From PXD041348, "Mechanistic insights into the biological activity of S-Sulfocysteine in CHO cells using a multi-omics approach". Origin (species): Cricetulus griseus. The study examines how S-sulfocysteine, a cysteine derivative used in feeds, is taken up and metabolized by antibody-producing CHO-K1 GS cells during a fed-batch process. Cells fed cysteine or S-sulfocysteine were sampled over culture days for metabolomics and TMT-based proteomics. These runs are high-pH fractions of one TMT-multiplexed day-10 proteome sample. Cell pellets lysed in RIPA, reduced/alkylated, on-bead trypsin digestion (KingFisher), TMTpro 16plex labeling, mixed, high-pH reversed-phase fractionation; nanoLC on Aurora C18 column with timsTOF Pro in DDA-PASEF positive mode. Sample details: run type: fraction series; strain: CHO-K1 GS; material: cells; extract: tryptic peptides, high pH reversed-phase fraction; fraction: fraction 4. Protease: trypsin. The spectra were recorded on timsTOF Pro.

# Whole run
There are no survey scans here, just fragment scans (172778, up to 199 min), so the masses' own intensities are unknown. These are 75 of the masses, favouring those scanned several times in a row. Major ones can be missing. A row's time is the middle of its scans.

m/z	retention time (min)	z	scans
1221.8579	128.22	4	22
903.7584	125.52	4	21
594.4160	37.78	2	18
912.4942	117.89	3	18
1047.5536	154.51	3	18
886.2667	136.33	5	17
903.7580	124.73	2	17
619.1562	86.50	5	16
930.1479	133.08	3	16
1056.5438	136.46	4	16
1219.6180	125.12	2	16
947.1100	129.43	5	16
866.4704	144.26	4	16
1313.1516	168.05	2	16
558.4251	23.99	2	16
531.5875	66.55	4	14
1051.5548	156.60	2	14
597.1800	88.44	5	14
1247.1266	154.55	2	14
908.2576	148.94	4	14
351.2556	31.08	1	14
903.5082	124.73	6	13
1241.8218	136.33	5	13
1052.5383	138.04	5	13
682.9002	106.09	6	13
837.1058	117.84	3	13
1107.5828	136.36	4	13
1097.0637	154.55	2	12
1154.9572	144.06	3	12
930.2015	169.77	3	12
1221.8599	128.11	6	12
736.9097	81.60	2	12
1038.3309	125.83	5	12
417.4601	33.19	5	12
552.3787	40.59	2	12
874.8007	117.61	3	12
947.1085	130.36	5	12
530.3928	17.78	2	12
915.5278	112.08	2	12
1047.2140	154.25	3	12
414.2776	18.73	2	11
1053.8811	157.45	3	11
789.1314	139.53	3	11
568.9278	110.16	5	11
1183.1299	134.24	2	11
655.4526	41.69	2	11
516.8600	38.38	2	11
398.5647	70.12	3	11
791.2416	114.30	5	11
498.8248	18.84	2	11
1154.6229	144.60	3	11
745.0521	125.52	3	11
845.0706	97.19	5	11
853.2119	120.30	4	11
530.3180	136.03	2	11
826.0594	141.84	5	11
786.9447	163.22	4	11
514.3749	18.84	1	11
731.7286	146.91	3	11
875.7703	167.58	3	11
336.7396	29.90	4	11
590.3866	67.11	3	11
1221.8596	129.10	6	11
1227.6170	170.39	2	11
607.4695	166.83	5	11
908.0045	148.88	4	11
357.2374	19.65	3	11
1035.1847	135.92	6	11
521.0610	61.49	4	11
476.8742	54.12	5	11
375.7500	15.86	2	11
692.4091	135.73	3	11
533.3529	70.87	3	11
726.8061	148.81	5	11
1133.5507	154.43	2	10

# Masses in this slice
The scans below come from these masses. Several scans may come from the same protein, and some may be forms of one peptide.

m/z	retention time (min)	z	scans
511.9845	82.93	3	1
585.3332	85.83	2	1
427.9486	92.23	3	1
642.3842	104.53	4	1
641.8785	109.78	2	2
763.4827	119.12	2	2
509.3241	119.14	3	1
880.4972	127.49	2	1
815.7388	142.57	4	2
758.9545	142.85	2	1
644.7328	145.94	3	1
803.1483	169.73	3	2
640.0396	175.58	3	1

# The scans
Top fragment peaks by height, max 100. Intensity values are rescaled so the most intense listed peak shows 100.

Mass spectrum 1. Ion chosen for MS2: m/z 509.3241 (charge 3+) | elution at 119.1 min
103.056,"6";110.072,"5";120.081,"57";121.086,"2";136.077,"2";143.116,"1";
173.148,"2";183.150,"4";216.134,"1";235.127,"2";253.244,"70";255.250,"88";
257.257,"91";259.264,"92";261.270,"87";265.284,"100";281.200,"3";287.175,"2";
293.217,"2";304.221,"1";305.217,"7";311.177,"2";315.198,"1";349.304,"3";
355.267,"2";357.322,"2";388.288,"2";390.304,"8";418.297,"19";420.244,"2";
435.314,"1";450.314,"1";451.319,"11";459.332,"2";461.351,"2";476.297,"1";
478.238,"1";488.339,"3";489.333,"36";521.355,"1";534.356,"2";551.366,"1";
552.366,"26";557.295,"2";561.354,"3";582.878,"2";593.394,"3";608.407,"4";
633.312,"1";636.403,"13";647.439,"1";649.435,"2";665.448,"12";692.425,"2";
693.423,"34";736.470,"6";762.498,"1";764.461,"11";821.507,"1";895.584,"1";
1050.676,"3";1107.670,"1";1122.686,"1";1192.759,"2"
Fragment matches: imm. F 120.081, imm. F iso1 121.086, a1 390.304, b1 418.297, y1 451.319, b2 489.333, y2-H2O 534.356, y2 552.366, a3 608.407, b3 636.403, y3-H2O 647.439, y3 665.448, b4 693.423, a5 736.470, y4 762.498, b5 764.461
Top hit: [TMTpro]-IAFGAPLTK[TMTpro]
Confidence: very strong
Source protein: Short-chain specific acyl-CoA dehydrogenase, mitochondrial (Acads, G3HI59)

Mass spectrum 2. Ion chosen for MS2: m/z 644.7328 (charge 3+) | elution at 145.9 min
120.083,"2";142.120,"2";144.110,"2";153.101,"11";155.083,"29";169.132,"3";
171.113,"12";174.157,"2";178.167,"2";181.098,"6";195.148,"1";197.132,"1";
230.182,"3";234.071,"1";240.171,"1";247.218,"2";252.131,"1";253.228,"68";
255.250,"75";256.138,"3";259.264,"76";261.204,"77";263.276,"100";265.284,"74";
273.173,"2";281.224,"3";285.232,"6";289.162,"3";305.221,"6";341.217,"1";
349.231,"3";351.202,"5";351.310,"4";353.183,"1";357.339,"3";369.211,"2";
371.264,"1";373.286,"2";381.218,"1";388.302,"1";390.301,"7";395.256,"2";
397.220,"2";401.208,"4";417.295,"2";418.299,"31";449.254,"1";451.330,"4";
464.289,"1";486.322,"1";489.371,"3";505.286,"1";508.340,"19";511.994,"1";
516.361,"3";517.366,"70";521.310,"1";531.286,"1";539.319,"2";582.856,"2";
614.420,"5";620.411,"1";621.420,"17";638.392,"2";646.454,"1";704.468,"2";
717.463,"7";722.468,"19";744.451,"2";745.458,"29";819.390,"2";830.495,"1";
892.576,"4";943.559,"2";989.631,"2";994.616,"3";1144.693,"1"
Fragment matches: int. PTPG 353.183, int. TPGL 369.211, a1 390.301, b1 418.299, a2 489.371, y2 508.340, b2 517.366, int. PGLTLG 539.319, b3 614.420, y3 621.420, y4-H2O 704.468, a4 717.463, y4 722.468, b4 745.458, y6 892.576, b6 943.559, y7 989.631
Top hit: [TMTpro]-LVPMPTPGLTLGK[TMTpro]
Confidence: very strong
Source protein: Short-chain specific acyl-CoA dehydrogenase, mitochondrial (Acads, G3HI59)

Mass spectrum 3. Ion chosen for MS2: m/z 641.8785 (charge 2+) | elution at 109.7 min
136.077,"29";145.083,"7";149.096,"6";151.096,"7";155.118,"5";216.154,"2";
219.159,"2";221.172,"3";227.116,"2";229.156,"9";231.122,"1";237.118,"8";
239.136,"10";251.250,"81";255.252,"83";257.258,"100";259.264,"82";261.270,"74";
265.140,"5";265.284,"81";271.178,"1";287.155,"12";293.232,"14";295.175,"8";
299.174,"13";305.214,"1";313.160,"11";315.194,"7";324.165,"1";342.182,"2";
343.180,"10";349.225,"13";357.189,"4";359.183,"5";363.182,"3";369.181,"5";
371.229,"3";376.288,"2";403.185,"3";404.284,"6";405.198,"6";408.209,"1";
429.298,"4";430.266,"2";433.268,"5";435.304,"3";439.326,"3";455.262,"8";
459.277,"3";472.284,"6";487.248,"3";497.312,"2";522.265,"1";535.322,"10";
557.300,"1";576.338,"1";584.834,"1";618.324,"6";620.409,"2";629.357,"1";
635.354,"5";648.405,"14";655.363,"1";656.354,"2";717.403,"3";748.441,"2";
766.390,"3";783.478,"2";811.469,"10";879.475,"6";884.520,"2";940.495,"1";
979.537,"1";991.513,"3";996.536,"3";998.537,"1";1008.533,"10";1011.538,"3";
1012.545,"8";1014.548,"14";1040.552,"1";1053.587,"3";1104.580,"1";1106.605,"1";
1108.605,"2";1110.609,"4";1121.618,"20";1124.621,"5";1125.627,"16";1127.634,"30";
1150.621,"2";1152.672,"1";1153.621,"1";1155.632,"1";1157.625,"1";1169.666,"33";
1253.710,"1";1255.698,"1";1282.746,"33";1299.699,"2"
Fragment matches: imm. Y 136.077, y2-NH3 271.178, cleaved tag 305.214, a1 376.288, b1 404.284, y4-NH3 455.262, y4 472.284, b2 535.322, b7^2+ 576.338, y5-NH3 618.324, a3 620.409, y5 635.354, b3 648.405, y6 748.441, a4 783.478, b4 811.469, y7 879.475, parent 1282.746
Top hit: [TMTpro]-VMLYPSRI
Confidence: strong
Source protein: Large ribosomal subunit protein eL33 (Rpl35a, A0A3L7HR67)

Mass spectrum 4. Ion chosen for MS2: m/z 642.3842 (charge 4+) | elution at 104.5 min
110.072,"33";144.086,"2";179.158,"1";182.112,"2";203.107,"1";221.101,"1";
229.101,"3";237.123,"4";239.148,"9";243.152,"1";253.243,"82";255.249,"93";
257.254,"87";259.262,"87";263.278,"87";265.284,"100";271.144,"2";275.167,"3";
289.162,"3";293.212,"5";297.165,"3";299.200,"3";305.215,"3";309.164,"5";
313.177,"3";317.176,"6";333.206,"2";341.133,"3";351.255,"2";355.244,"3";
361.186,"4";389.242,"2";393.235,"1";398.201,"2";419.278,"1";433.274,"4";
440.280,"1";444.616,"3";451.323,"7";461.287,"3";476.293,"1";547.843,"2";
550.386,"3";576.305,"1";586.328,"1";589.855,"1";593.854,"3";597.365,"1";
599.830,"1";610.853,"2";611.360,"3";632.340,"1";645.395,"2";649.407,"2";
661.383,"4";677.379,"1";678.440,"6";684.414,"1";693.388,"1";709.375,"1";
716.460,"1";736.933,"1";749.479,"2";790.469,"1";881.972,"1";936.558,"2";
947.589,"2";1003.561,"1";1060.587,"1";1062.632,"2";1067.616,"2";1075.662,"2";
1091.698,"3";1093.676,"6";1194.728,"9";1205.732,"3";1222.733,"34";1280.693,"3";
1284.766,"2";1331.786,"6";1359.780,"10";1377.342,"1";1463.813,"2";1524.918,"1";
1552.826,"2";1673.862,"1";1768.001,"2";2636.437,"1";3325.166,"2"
Fragment matches: imm. H 110.072, cleaved tag 305.215, b1 433.274, y1 451.323, y2 550.386, b3 661.383, y3 678.440, b7^2+ 736.933, y4 749.479, y6 947.589, y13^2+ 1067.616, b4-H2O 1075.662, b4 1093.676, a5 1194.728, b5 1222.733, a6 1331.786, b6 1359.780
Top hit: [TMTpro]-QLDK[TMTpro]EHLFPTAQVK[TMTpro]
Confidence: strong
Source protein: Short-chain specific acyl-CoA dehydrogenase, mitochondrial (Acads, G3HI59)

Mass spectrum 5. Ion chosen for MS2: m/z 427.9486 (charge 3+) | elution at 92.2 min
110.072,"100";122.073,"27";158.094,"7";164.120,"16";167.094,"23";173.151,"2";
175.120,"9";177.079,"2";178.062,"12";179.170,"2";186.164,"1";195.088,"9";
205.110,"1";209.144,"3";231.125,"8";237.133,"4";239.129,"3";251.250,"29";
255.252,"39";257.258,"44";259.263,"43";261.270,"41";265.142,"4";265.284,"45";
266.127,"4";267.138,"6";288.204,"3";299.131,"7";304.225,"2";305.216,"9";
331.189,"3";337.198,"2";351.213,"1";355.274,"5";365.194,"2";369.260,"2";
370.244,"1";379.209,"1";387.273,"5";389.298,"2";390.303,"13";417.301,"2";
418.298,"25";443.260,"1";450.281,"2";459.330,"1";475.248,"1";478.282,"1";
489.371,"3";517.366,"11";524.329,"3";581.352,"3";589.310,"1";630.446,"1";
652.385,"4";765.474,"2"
Fragment matches: imm. H 110.072, y1-NH3 158.094, y1 175.120, int. AGH 266.127, y2 288.204, cleaved tag 305.216, int. AGHV 365.194, y3-H2O 369.260, y3-NH3 370.244, int. IAGH 379.209, y3 387.273, a1 390.303, b1 418.298, a2 489.371, b2 517.366, y4 524.329, y5 581.352, b3 630.446, y6 652.385, y7 765.474
Top hit: [TMTpro]-LVIAGHVLR
Confidence: very strong
Source protein: Short-chain specific acyl-CoA dehydrogenase, mitochondrial (Acads, G3HI59)

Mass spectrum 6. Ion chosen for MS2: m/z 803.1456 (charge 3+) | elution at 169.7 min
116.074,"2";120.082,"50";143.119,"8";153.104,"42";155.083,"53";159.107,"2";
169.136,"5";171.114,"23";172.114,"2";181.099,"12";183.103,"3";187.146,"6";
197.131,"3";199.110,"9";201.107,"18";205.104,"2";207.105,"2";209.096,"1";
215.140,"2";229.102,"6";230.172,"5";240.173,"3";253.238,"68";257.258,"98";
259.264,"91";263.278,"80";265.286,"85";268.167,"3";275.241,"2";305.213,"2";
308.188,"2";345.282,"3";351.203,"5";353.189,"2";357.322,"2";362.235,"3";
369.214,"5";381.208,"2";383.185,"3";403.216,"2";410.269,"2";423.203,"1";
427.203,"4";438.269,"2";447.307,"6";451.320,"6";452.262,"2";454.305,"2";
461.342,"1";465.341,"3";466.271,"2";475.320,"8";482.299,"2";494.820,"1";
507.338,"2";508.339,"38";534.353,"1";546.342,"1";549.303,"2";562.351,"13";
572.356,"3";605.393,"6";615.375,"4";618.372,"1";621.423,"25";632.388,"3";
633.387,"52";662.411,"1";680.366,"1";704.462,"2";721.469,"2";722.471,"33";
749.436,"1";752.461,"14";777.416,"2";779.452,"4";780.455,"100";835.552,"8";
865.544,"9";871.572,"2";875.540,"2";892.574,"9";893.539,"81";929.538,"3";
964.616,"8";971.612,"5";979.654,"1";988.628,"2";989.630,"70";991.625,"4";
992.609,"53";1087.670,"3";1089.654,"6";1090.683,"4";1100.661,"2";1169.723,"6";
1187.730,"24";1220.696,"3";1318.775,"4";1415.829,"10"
Against scan 2, this peptide measures about 475.24 Da heavier. Recurring here: scan 2's y2, y3, y4, y6 and y7. Moved by the same mass: that scan's b1 to 893.539 (b6 here), b2 to 992.609 (b7 here), b3 to 1089.654 (b8 here), b4 to 1220.696 (b9 here).
Fragment matches: imm. F 120.082, int. GL-CO 143.119, int. PG 155.083, int. GL 171.114, int. PM-CO 201.107, int. LT 215.140, int. PM 229.102, int. PGL 268.167, cleaved tag 305.213, b1 362.235, int. TPGL 369.214, int. PMPT 427.203, y1 451.320, b2 475.320, int. PGLTL 482.299, y2 508.339, a3 534.353, b3 562.351, a4 605.393, b4-H2O 615.375, y3 621.423, b4 633.387, y4-H2O 704.462, y4 722.471, y12-NH3^2+ 749.436, a5 752.461, b5 780.455, y5 835.552, a6 865.544, b6-H2O 875.540, y6 892.574, b6 893.539, a7 964.616, y7-H2O 971.612, y7 989.630, b7 992.609, b8 1089.654, y8 1090.683, y9-H2O 1169.723, y9 1187.730, b9 1220.696, y10 1318.775, y11 1415.829
Top hit: [TMTpro]-GISAFLVPMPTPGLTLGK[TMTpro]
Confidence: very strong
Source protein: Short-chain specific acyl-CoA dehydrogenase, mitochondrial (Acads, G3HI59)

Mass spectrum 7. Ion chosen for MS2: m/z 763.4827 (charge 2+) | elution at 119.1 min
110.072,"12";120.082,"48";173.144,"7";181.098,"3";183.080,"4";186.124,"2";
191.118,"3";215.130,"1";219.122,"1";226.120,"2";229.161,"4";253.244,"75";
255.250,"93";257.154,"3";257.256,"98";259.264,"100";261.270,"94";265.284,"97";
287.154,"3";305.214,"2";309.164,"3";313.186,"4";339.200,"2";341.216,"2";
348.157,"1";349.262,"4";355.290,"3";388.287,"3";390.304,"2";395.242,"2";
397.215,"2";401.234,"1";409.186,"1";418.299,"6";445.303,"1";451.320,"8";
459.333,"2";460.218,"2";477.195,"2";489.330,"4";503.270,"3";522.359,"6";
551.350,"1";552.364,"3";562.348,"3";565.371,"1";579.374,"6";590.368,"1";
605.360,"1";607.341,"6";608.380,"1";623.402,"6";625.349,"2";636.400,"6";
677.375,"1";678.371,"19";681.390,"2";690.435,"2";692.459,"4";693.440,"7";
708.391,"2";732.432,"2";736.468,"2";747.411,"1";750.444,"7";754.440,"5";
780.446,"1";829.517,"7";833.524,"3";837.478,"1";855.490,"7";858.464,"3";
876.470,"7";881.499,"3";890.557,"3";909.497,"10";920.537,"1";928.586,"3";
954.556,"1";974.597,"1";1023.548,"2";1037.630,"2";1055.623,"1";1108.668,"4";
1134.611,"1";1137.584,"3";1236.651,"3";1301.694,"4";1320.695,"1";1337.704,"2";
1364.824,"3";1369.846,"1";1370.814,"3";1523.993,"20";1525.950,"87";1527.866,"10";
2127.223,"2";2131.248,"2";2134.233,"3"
The same neutral mass as scan 1, in a different charge state and at about the same time. Shared peaks include that scan's b1, b2, b3, y1 and y2.
Fragment matches: imm. F 120.082, cleaved tag 305.214, a1 390.304, b1 418.299, y1 451.320, b2 489.330, y2 552.364, b3 636.400, y6 890.557, b7 974.597, y7 1037.630, y8 1108.668, parent 1525.950
Top hit: [TMTpro]-IAFGAPLTK[TMTpro]
Confidence: strong
Source protein: Short-chain specific acyl-CoA dehydrogenase, mitochondrial (Acads, G3HI59)
Likely also present: [TMTpro]-STGGAPTFNVTVTMTAK[TMTpro], 3+, precursor 764.42. Ions: y2 522.359, y3 623.402, b5 678.371, y4 754.440, y5 855.490, b7 876.470, y6 954.556, b9 1137.584, b10 1236.651, b11 1337.704

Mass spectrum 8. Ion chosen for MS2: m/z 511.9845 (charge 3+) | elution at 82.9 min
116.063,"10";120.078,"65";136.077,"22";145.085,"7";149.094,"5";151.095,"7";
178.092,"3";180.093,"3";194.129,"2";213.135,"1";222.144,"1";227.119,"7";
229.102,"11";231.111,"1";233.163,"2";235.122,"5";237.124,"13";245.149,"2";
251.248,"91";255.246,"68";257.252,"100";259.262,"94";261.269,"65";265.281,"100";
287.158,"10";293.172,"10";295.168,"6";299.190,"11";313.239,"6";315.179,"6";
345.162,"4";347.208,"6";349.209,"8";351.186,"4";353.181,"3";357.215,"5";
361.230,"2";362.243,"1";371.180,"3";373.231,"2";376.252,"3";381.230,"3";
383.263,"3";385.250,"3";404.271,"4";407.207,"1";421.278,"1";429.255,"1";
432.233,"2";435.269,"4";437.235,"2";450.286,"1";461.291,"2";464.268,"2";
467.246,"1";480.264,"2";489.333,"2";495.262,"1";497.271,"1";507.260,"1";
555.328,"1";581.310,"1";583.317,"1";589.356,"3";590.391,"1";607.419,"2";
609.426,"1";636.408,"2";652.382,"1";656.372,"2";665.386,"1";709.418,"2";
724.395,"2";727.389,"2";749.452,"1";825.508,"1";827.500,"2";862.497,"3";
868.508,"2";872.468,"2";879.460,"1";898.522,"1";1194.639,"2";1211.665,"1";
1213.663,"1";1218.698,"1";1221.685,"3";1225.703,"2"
Fragment matches: none
Top hit: unassigned

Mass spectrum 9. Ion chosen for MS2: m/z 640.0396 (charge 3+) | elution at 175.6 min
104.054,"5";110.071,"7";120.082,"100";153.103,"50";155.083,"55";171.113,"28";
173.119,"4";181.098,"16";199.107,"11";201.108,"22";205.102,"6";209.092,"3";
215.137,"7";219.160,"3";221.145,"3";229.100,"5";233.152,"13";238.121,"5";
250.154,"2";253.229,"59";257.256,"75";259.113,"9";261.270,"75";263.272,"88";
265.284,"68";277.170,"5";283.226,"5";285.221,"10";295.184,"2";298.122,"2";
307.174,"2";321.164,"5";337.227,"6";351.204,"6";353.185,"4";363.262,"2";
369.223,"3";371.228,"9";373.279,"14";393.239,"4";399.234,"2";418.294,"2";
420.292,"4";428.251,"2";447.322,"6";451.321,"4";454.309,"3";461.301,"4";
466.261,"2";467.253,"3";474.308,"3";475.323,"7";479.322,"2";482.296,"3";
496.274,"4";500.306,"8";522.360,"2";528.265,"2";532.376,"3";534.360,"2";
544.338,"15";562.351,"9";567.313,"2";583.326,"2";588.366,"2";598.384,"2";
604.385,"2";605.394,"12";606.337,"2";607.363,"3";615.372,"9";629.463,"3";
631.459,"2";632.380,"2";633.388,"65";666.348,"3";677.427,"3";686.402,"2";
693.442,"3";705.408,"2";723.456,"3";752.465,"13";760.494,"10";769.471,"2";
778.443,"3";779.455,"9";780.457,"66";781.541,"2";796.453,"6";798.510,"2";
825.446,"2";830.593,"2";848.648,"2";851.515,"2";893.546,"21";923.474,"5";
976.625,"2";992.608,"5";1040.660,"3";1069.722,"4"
Compared with scan 6, this peptide measures about 489.32 Da lighter. Shared peaks include scan 6's b2, b3, b4, b5, b6 and b7. Moved by the same mass: that scan's y4 to 233.152 (y2 here), y7 to 500.306 (y5 here).
Fragment matches: imm. M 104.054, imm. F 120.082, y2-H2O 215.137, y2 233.152, a2 447.322, b2 475.323, y5-H2O 482.296, y5 500.306, a3 534.360, b3-H2O 544.338, b3 562.351, int. PTPGLT 567.313, a4 605.394, b4-H2O 615.372, b4 633.388, a5 752.465, b5 780.457, b6 893.546, b7 992.608
Top hit: [TMTpro]-GISAFLVPMPTPGLTL
Confidence: very strong
Source protein: Short-chain specific acyl-CoA dehydrogenase, mitochondrial (Acads, G3HI59)

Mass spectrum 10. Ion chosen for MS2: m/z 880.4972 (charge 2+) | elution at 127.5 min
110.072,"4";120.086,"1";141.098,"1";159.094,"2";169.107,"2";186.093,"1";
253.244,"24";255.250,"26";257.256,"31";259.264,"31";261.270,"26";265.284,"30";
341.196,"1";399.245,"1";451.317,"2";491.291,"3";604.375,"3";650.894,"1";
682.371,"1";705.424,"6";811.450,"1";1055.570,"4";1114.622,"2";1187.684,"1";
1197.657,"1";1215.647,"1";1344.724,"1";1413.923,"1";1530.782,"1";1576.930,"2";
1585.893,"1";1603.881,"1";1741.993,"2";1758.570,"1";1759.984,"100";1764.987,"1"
Fragment matches: imm. W 159.094, y1 451.317, b1 491.291, b2 604.375, b3 705.424, y5 811.450, y7 1055.570, parent 1759.984
Top hit: [TMTpro]-WITPFTSGDK[TMTpro]
Confidence: strong
Source protein: Short-chain specific acyl-CoA dehydrogenase, mitochondrial (Acads, G3HI59)

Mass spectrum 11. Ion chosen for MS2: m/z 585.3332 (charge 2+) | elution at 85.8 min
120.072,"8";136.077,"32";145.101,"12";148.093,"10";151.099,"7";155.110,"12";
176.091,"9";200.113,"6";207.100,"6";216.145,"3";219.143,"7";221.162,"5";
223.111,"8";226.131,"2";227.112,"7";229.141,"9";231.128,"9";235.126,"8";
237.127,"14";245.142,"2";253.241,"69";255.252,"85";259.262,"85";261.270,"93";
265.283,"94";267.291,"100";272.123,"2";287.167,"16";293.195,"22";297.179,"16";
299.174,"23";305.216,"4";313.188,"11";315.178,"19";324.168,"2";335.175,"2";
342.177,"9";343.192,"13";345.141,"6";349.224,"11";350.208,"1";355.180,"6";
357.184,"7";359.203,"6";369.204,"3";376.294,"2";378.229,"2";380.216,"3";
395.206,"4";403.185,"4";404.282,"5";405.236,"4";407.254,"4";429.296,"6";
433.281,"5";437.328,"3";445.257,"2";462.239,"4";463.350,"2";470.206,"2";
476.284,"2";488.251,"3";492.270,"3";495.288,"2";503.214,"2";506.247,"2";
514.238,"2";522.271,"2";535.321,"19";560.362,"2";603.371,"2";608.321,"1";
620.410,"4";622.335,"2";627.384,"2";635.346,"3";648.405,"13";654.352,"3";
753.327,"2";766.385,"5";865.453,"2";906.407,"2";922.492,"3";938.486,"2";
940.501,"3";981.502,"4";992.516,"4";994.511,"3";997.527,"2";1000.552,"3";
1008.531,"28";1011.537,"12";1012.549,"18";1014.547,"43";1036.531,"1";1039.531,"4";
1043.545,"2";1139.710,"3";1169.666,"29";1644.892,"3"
Against scan 3, the neutral mass is about 113.09 Da lighter. The peaks in common include that scan's b1, b2 and b3. Moved by the same mass: that scan's y4 to 359.203 (y3 here), y5 to 522.271 (y4 here), y6 to 635.346 (y5 here), y7 to 766.385 (y6 here).
Fragment matches: imm. Y 136.077, cleaved tag 305.216, y3-NH3 342.177, y3 359.203, b1 404.282, y4 522.271, b2 535.321, a3 620.410, y5 635.346, b3 648.405, y6 766.385, parent 1169.666
Top hit: [TMTpro]-VMLYPSR
Confidence: strong
Source protein: Large ribosomal subunit protein eL33 (Rpl35a, A0A3L7HR67)

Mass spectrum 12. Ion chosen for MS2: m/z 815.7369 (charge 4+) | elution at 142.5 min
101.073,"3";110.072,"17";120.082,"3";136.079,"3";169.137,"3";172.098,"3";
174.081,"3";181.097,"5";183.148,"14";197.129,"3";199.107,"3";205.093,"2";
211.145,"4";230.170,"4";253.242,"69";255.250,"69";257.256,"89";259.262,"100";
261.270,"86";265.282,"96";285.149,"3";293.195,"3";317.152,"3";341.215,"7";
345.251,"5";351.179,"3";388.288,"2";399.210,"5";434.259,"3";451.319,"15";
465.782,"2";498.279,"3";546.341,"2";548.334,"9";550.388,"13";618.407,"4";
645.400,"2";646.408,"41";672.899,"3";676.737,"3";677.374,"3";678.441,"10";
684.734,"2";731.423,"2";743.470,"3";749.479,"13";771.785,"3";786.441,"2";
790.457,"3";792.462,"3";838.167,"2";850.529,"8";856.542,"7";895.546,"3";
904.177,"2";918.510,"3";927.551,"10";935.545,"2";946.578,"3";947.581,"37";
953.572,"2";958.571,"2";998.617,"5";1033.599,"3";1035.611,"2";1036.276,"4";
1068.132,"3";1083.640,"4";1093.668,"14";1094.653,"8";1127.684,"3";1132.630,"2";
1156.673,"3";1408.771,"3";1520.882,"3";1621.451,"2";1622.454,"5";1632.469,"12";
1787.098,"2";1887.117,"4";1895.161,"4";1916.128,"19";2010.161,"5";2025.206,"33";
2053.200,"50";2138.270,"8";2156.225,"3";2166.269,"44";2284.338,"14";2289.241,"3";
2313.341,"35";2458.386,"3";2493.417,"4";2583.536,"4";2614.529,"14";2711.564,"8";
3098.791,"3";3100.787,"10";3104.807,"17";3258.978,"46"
Against scan 4, this peptide measures about 693.41 Da heavier. Shared peaks include scan 4's y1, y2, y3, y4 and y6. Shifted by that mass, divided by the ion's charge: that scan's b4 to 1787.098 (b11 here), b5 to 1916.128 (b12 here), b6 to 2053.200 (b13 here), b7^2+ to 1083.640 (b14^2+ here).
Fragment matches: imm. H 110.072, imm. F 120.082, b1 434.259, y1 451.319, y6-NH3^2+ 465.782, y2 550.388, a3 618.407, b3 646.408, y9^2+ 672.899, int. DK[TMTpro]E 677.374, y3 678.441, y4 749.479, b15^3+ 771.785, int. LDK[TMTpro]E 790.457, y5 850.529, b5 856.542, b19^3+ 904.177, y6 947.581, y11^2+ 953.572, b12^2+ 958.571, b7 998.617, b14^2+ 1083.640, y7 1094.653, b11 1787.098, b12 1916.128, a13 2025.206, b13 2053.200, a14 2138.270, b14 2166.269, b15 2313.341, b17-H2O 2493.417, y18 2614.529
Top hit: [TMTpro]-ELVPIAAQLDK[TMTpro]EHLFPTAQVK[TMTpro]
Confidence: very strong
Source protein: Short-chain specific acyl-CoA dehydrogenase, mitochondrial (Acads, G3HI59)

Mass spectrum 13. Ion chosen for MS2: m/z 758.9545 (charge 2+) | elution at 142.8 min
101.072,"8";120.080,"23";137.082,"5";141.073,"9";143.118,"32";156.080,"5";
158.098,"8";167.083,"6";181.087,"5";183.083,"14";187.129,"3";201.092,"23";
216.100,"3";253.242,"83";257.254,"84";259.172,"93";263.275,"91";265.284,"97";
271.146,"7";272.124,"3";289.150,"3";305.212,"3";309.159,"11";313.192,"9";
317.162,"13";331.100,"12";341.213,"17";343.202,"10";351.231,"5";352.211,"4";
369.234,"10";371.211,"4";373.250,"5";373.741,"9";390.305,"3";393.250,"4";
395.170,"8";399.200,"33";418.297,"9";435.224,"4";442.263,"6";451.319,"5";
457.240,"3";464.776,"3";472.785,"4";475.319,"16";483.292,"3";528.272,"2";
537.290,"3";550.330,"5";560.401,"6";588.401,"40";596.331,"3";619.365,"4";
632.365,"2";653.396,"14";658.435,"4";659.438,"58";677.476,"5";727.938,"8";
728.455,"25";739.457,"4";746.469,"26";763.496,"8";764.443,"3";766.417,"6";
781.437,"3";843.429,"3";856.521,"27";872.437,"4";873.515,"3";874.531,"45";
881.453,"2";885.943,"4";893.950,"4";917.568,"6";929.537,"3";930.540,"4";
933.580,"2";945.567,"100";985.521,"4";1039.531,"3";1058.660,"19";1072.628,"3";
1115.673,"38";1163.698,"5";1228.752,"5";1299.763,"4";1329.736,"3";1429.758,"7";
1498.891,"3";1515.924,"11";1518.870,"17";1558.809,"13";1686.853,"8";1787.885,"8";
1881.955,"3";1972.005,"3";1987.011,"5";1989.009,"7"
Fragment matches: imm. Q 101.072, y3-NH3 272.124, y3 289.150, cleaved tag 305.212, a1 390.305, b1 418.297, b2 475.319, b3 588.401, b4 659.438, b5-H2O 728.455, b5 746.469, b6-H2O 856.521, b6 874.531, a7 917.568, b7 945.567, b8 1058.660, b9 1115.673, b10 1228.752
Top hit: [TMTpro]-IGIASQALGIAQA
Confidence: very strong
Source protein: Short-chain specific acyl-CoA dehydrogenase, mitochondrial (Acads, G3HI59)

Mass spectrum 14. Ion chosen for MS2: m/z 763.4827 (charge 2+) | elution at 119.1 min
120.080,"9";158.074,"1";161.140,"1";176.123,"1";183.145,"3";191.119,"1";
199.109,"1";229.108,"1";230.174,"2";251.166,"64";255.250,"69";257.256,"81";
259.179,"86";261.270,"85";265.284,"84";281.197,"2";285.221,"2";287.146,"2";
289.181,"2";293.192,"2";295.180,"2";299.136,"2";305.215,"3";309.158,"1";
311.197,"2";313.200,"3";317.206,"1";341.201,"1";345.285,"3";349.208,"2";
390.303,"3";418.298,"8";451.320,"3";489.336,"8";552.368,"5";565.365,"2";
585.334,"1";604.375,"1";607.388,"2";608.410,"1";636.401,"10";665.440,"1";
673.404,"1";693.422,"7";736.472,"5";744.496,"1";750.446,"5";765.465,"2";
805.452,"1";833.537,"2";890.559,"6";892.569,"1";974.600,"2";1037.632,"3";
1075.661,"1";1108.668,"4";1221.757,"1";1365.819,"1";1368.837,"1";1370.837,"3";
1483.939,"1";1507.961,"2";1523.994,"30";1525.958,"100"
Same precursor as scan 7 and at about the same time. The peaks in common include scan 7's b2, b3, b7, y1, y2, y6, y7 and y8.
Fragment matches: imm. F 120.080, cleaved tag 305.215, a1 390.303, b1 418.298, y1 451.320, b2 489.336, y2 552.368, a3 608.410, b3 636.401, b4 693.422, y4-H2O 744.496, y5 833.537, y6 890.559, b7 974.600, y7 1037.632, y8 1108.668, parent 1525.958
Top hit: [TMTpro]-IAFGAPLTK[TMTpro]
Confidence: strong
Source protein: Short-chain specific acyl-CoA dehydrogenase, mitochondrial (Acads, G3HI59)

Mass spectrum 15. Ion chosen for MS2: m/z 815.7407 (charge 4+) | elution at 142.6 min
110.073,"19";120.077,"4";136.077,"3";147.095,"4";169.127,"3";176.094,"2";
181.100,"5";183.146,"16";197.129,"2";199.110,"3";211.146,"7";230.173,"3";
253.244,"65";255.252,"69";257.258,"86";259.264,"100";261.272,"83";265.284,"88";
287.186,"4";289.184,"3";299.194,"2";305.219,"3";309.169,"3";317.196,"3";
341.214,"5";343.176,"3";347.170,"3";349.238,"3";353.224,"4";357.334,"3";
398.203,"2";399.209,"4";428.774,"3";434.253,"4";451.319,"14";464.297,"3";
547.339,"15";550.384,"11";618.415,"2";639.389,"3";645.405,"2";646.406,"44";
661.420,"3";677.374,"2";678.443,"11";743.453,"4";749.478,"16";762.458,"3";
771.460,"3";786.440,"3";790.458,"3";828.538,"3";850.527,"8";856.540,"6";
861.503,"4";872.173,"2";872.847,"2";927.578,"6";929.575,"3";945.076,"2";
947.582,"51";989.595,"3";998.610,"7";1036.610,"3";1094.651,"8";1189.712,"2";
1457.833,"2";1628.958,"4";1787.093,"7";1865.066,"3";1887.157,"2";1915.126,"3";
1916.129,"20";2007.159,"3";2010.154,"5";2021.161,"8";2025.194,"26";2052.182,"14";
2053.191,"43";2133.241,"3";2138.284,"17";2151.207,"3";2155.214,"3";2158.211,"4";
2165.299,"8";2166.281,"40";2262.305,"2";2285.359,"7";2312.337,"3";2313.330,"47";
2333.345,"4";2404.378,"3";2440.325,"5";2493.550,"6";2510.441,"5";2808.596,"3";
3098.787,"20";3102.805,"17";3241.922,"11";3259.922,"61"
The same precursor as scan 12 and at about the same time. Recurring here: scan 12's b15, y1, y2, y3, y4, y5, y6 and y7.
Fragment matches: imm. H 110.073, int. PTAQ 398.203, b1 434.253, y1 451.319, b2 547.339, y2 550.384, a3 618.415, b3 646.406, y3-NH3 661.420, int. DK[TMTpro]E 677.374, y3 678.443, b4 743.453, y4 749.478, int. LDK[TMTpro]E 790.458, y5 850.527, b5 856.540, b18^3+ 861.503, y18^3+ 872.173, b6 927.578, y6-H2O 929.575, y6 947.582, b7 998.610, y7 1094.651, y8-H2O 1189.712, b11 1787.093, b12 1916.129, y12 2021.161, a13 2025.194, b13 2053.191, a14 2138.284, b14 2166.281, y14 2262.305, b15 2313.330, y15 2333.345, y16 2404.378, parent 3259.922
Top hit: [TMTpro]-ELVPIAAQLDK[TMTpro]EHLFPTAQVK[TMTpro]
Confidence: very strong
Source protein: Short-chain specific acyl-CoA dehydrogenase, mitochondrial (Acads, G3HI59)

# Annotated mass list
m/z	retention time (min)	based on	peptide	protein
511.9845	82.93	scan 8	unlabelled	-
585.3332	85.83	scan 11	[TMTpro]-VMLYPSR	Rpl35a
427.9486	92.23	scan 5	[TMTpro]-LVIAGHVLR	Acads
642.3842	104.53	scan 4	[TMTpro]-QLDK[TMTpro]EHLFPTAQVK[TMTpro]	Acads
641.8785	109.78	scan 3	[TMTpro]-VMLYPSRI	Rpl35a
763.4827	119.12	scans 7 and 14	[TMTpro]-IAFGAPLTK[TMTpro]	Acads
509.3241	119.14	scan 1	[TMTpro]-IAFGAPLTK[TMTpro]	Acads
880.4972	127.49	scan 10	[TMTpro]-WITPFTSGDK[TMTpro]	Acads
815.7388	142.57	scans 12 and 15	[TMTpro]-ELVPIAAQLDK[TMTpro]EHLFPTAQVK[TMTpro]	Acads
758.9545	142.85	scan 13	[TMTpro]-IGIASQALGIAQA	Acads
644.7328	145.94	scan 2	[TMTpro]-LVPMPTPGLTLGK[TMTpro]	Acads
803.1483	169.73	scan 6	[TMTpro]-GISAFLVPMPTPGLTLGK[TMTpro]	Acads
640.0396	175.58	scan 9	[TMTpro]-GISAFLVPMPTPGLTL	Acads

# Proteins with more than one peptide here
- Scans 1, 2, 4, 5, 6, 7, 9, 10, 12, 13, 14 and 15: 9 peptides of Short-chain specific acyl-CoA dehydrogenase, mitochondrial (Acads, G3HI59). These scans cover residues 52-72, 139-148, 209-226, 273-285, 298-306 and 400-408 of its 412 residues.
- Scans 3 and 11: 2 peptides of Large ribosomal subunit protein eL33 (Rpl35a, A0A3L7HR67). These scans cover residues 103-110 of its 110 residues.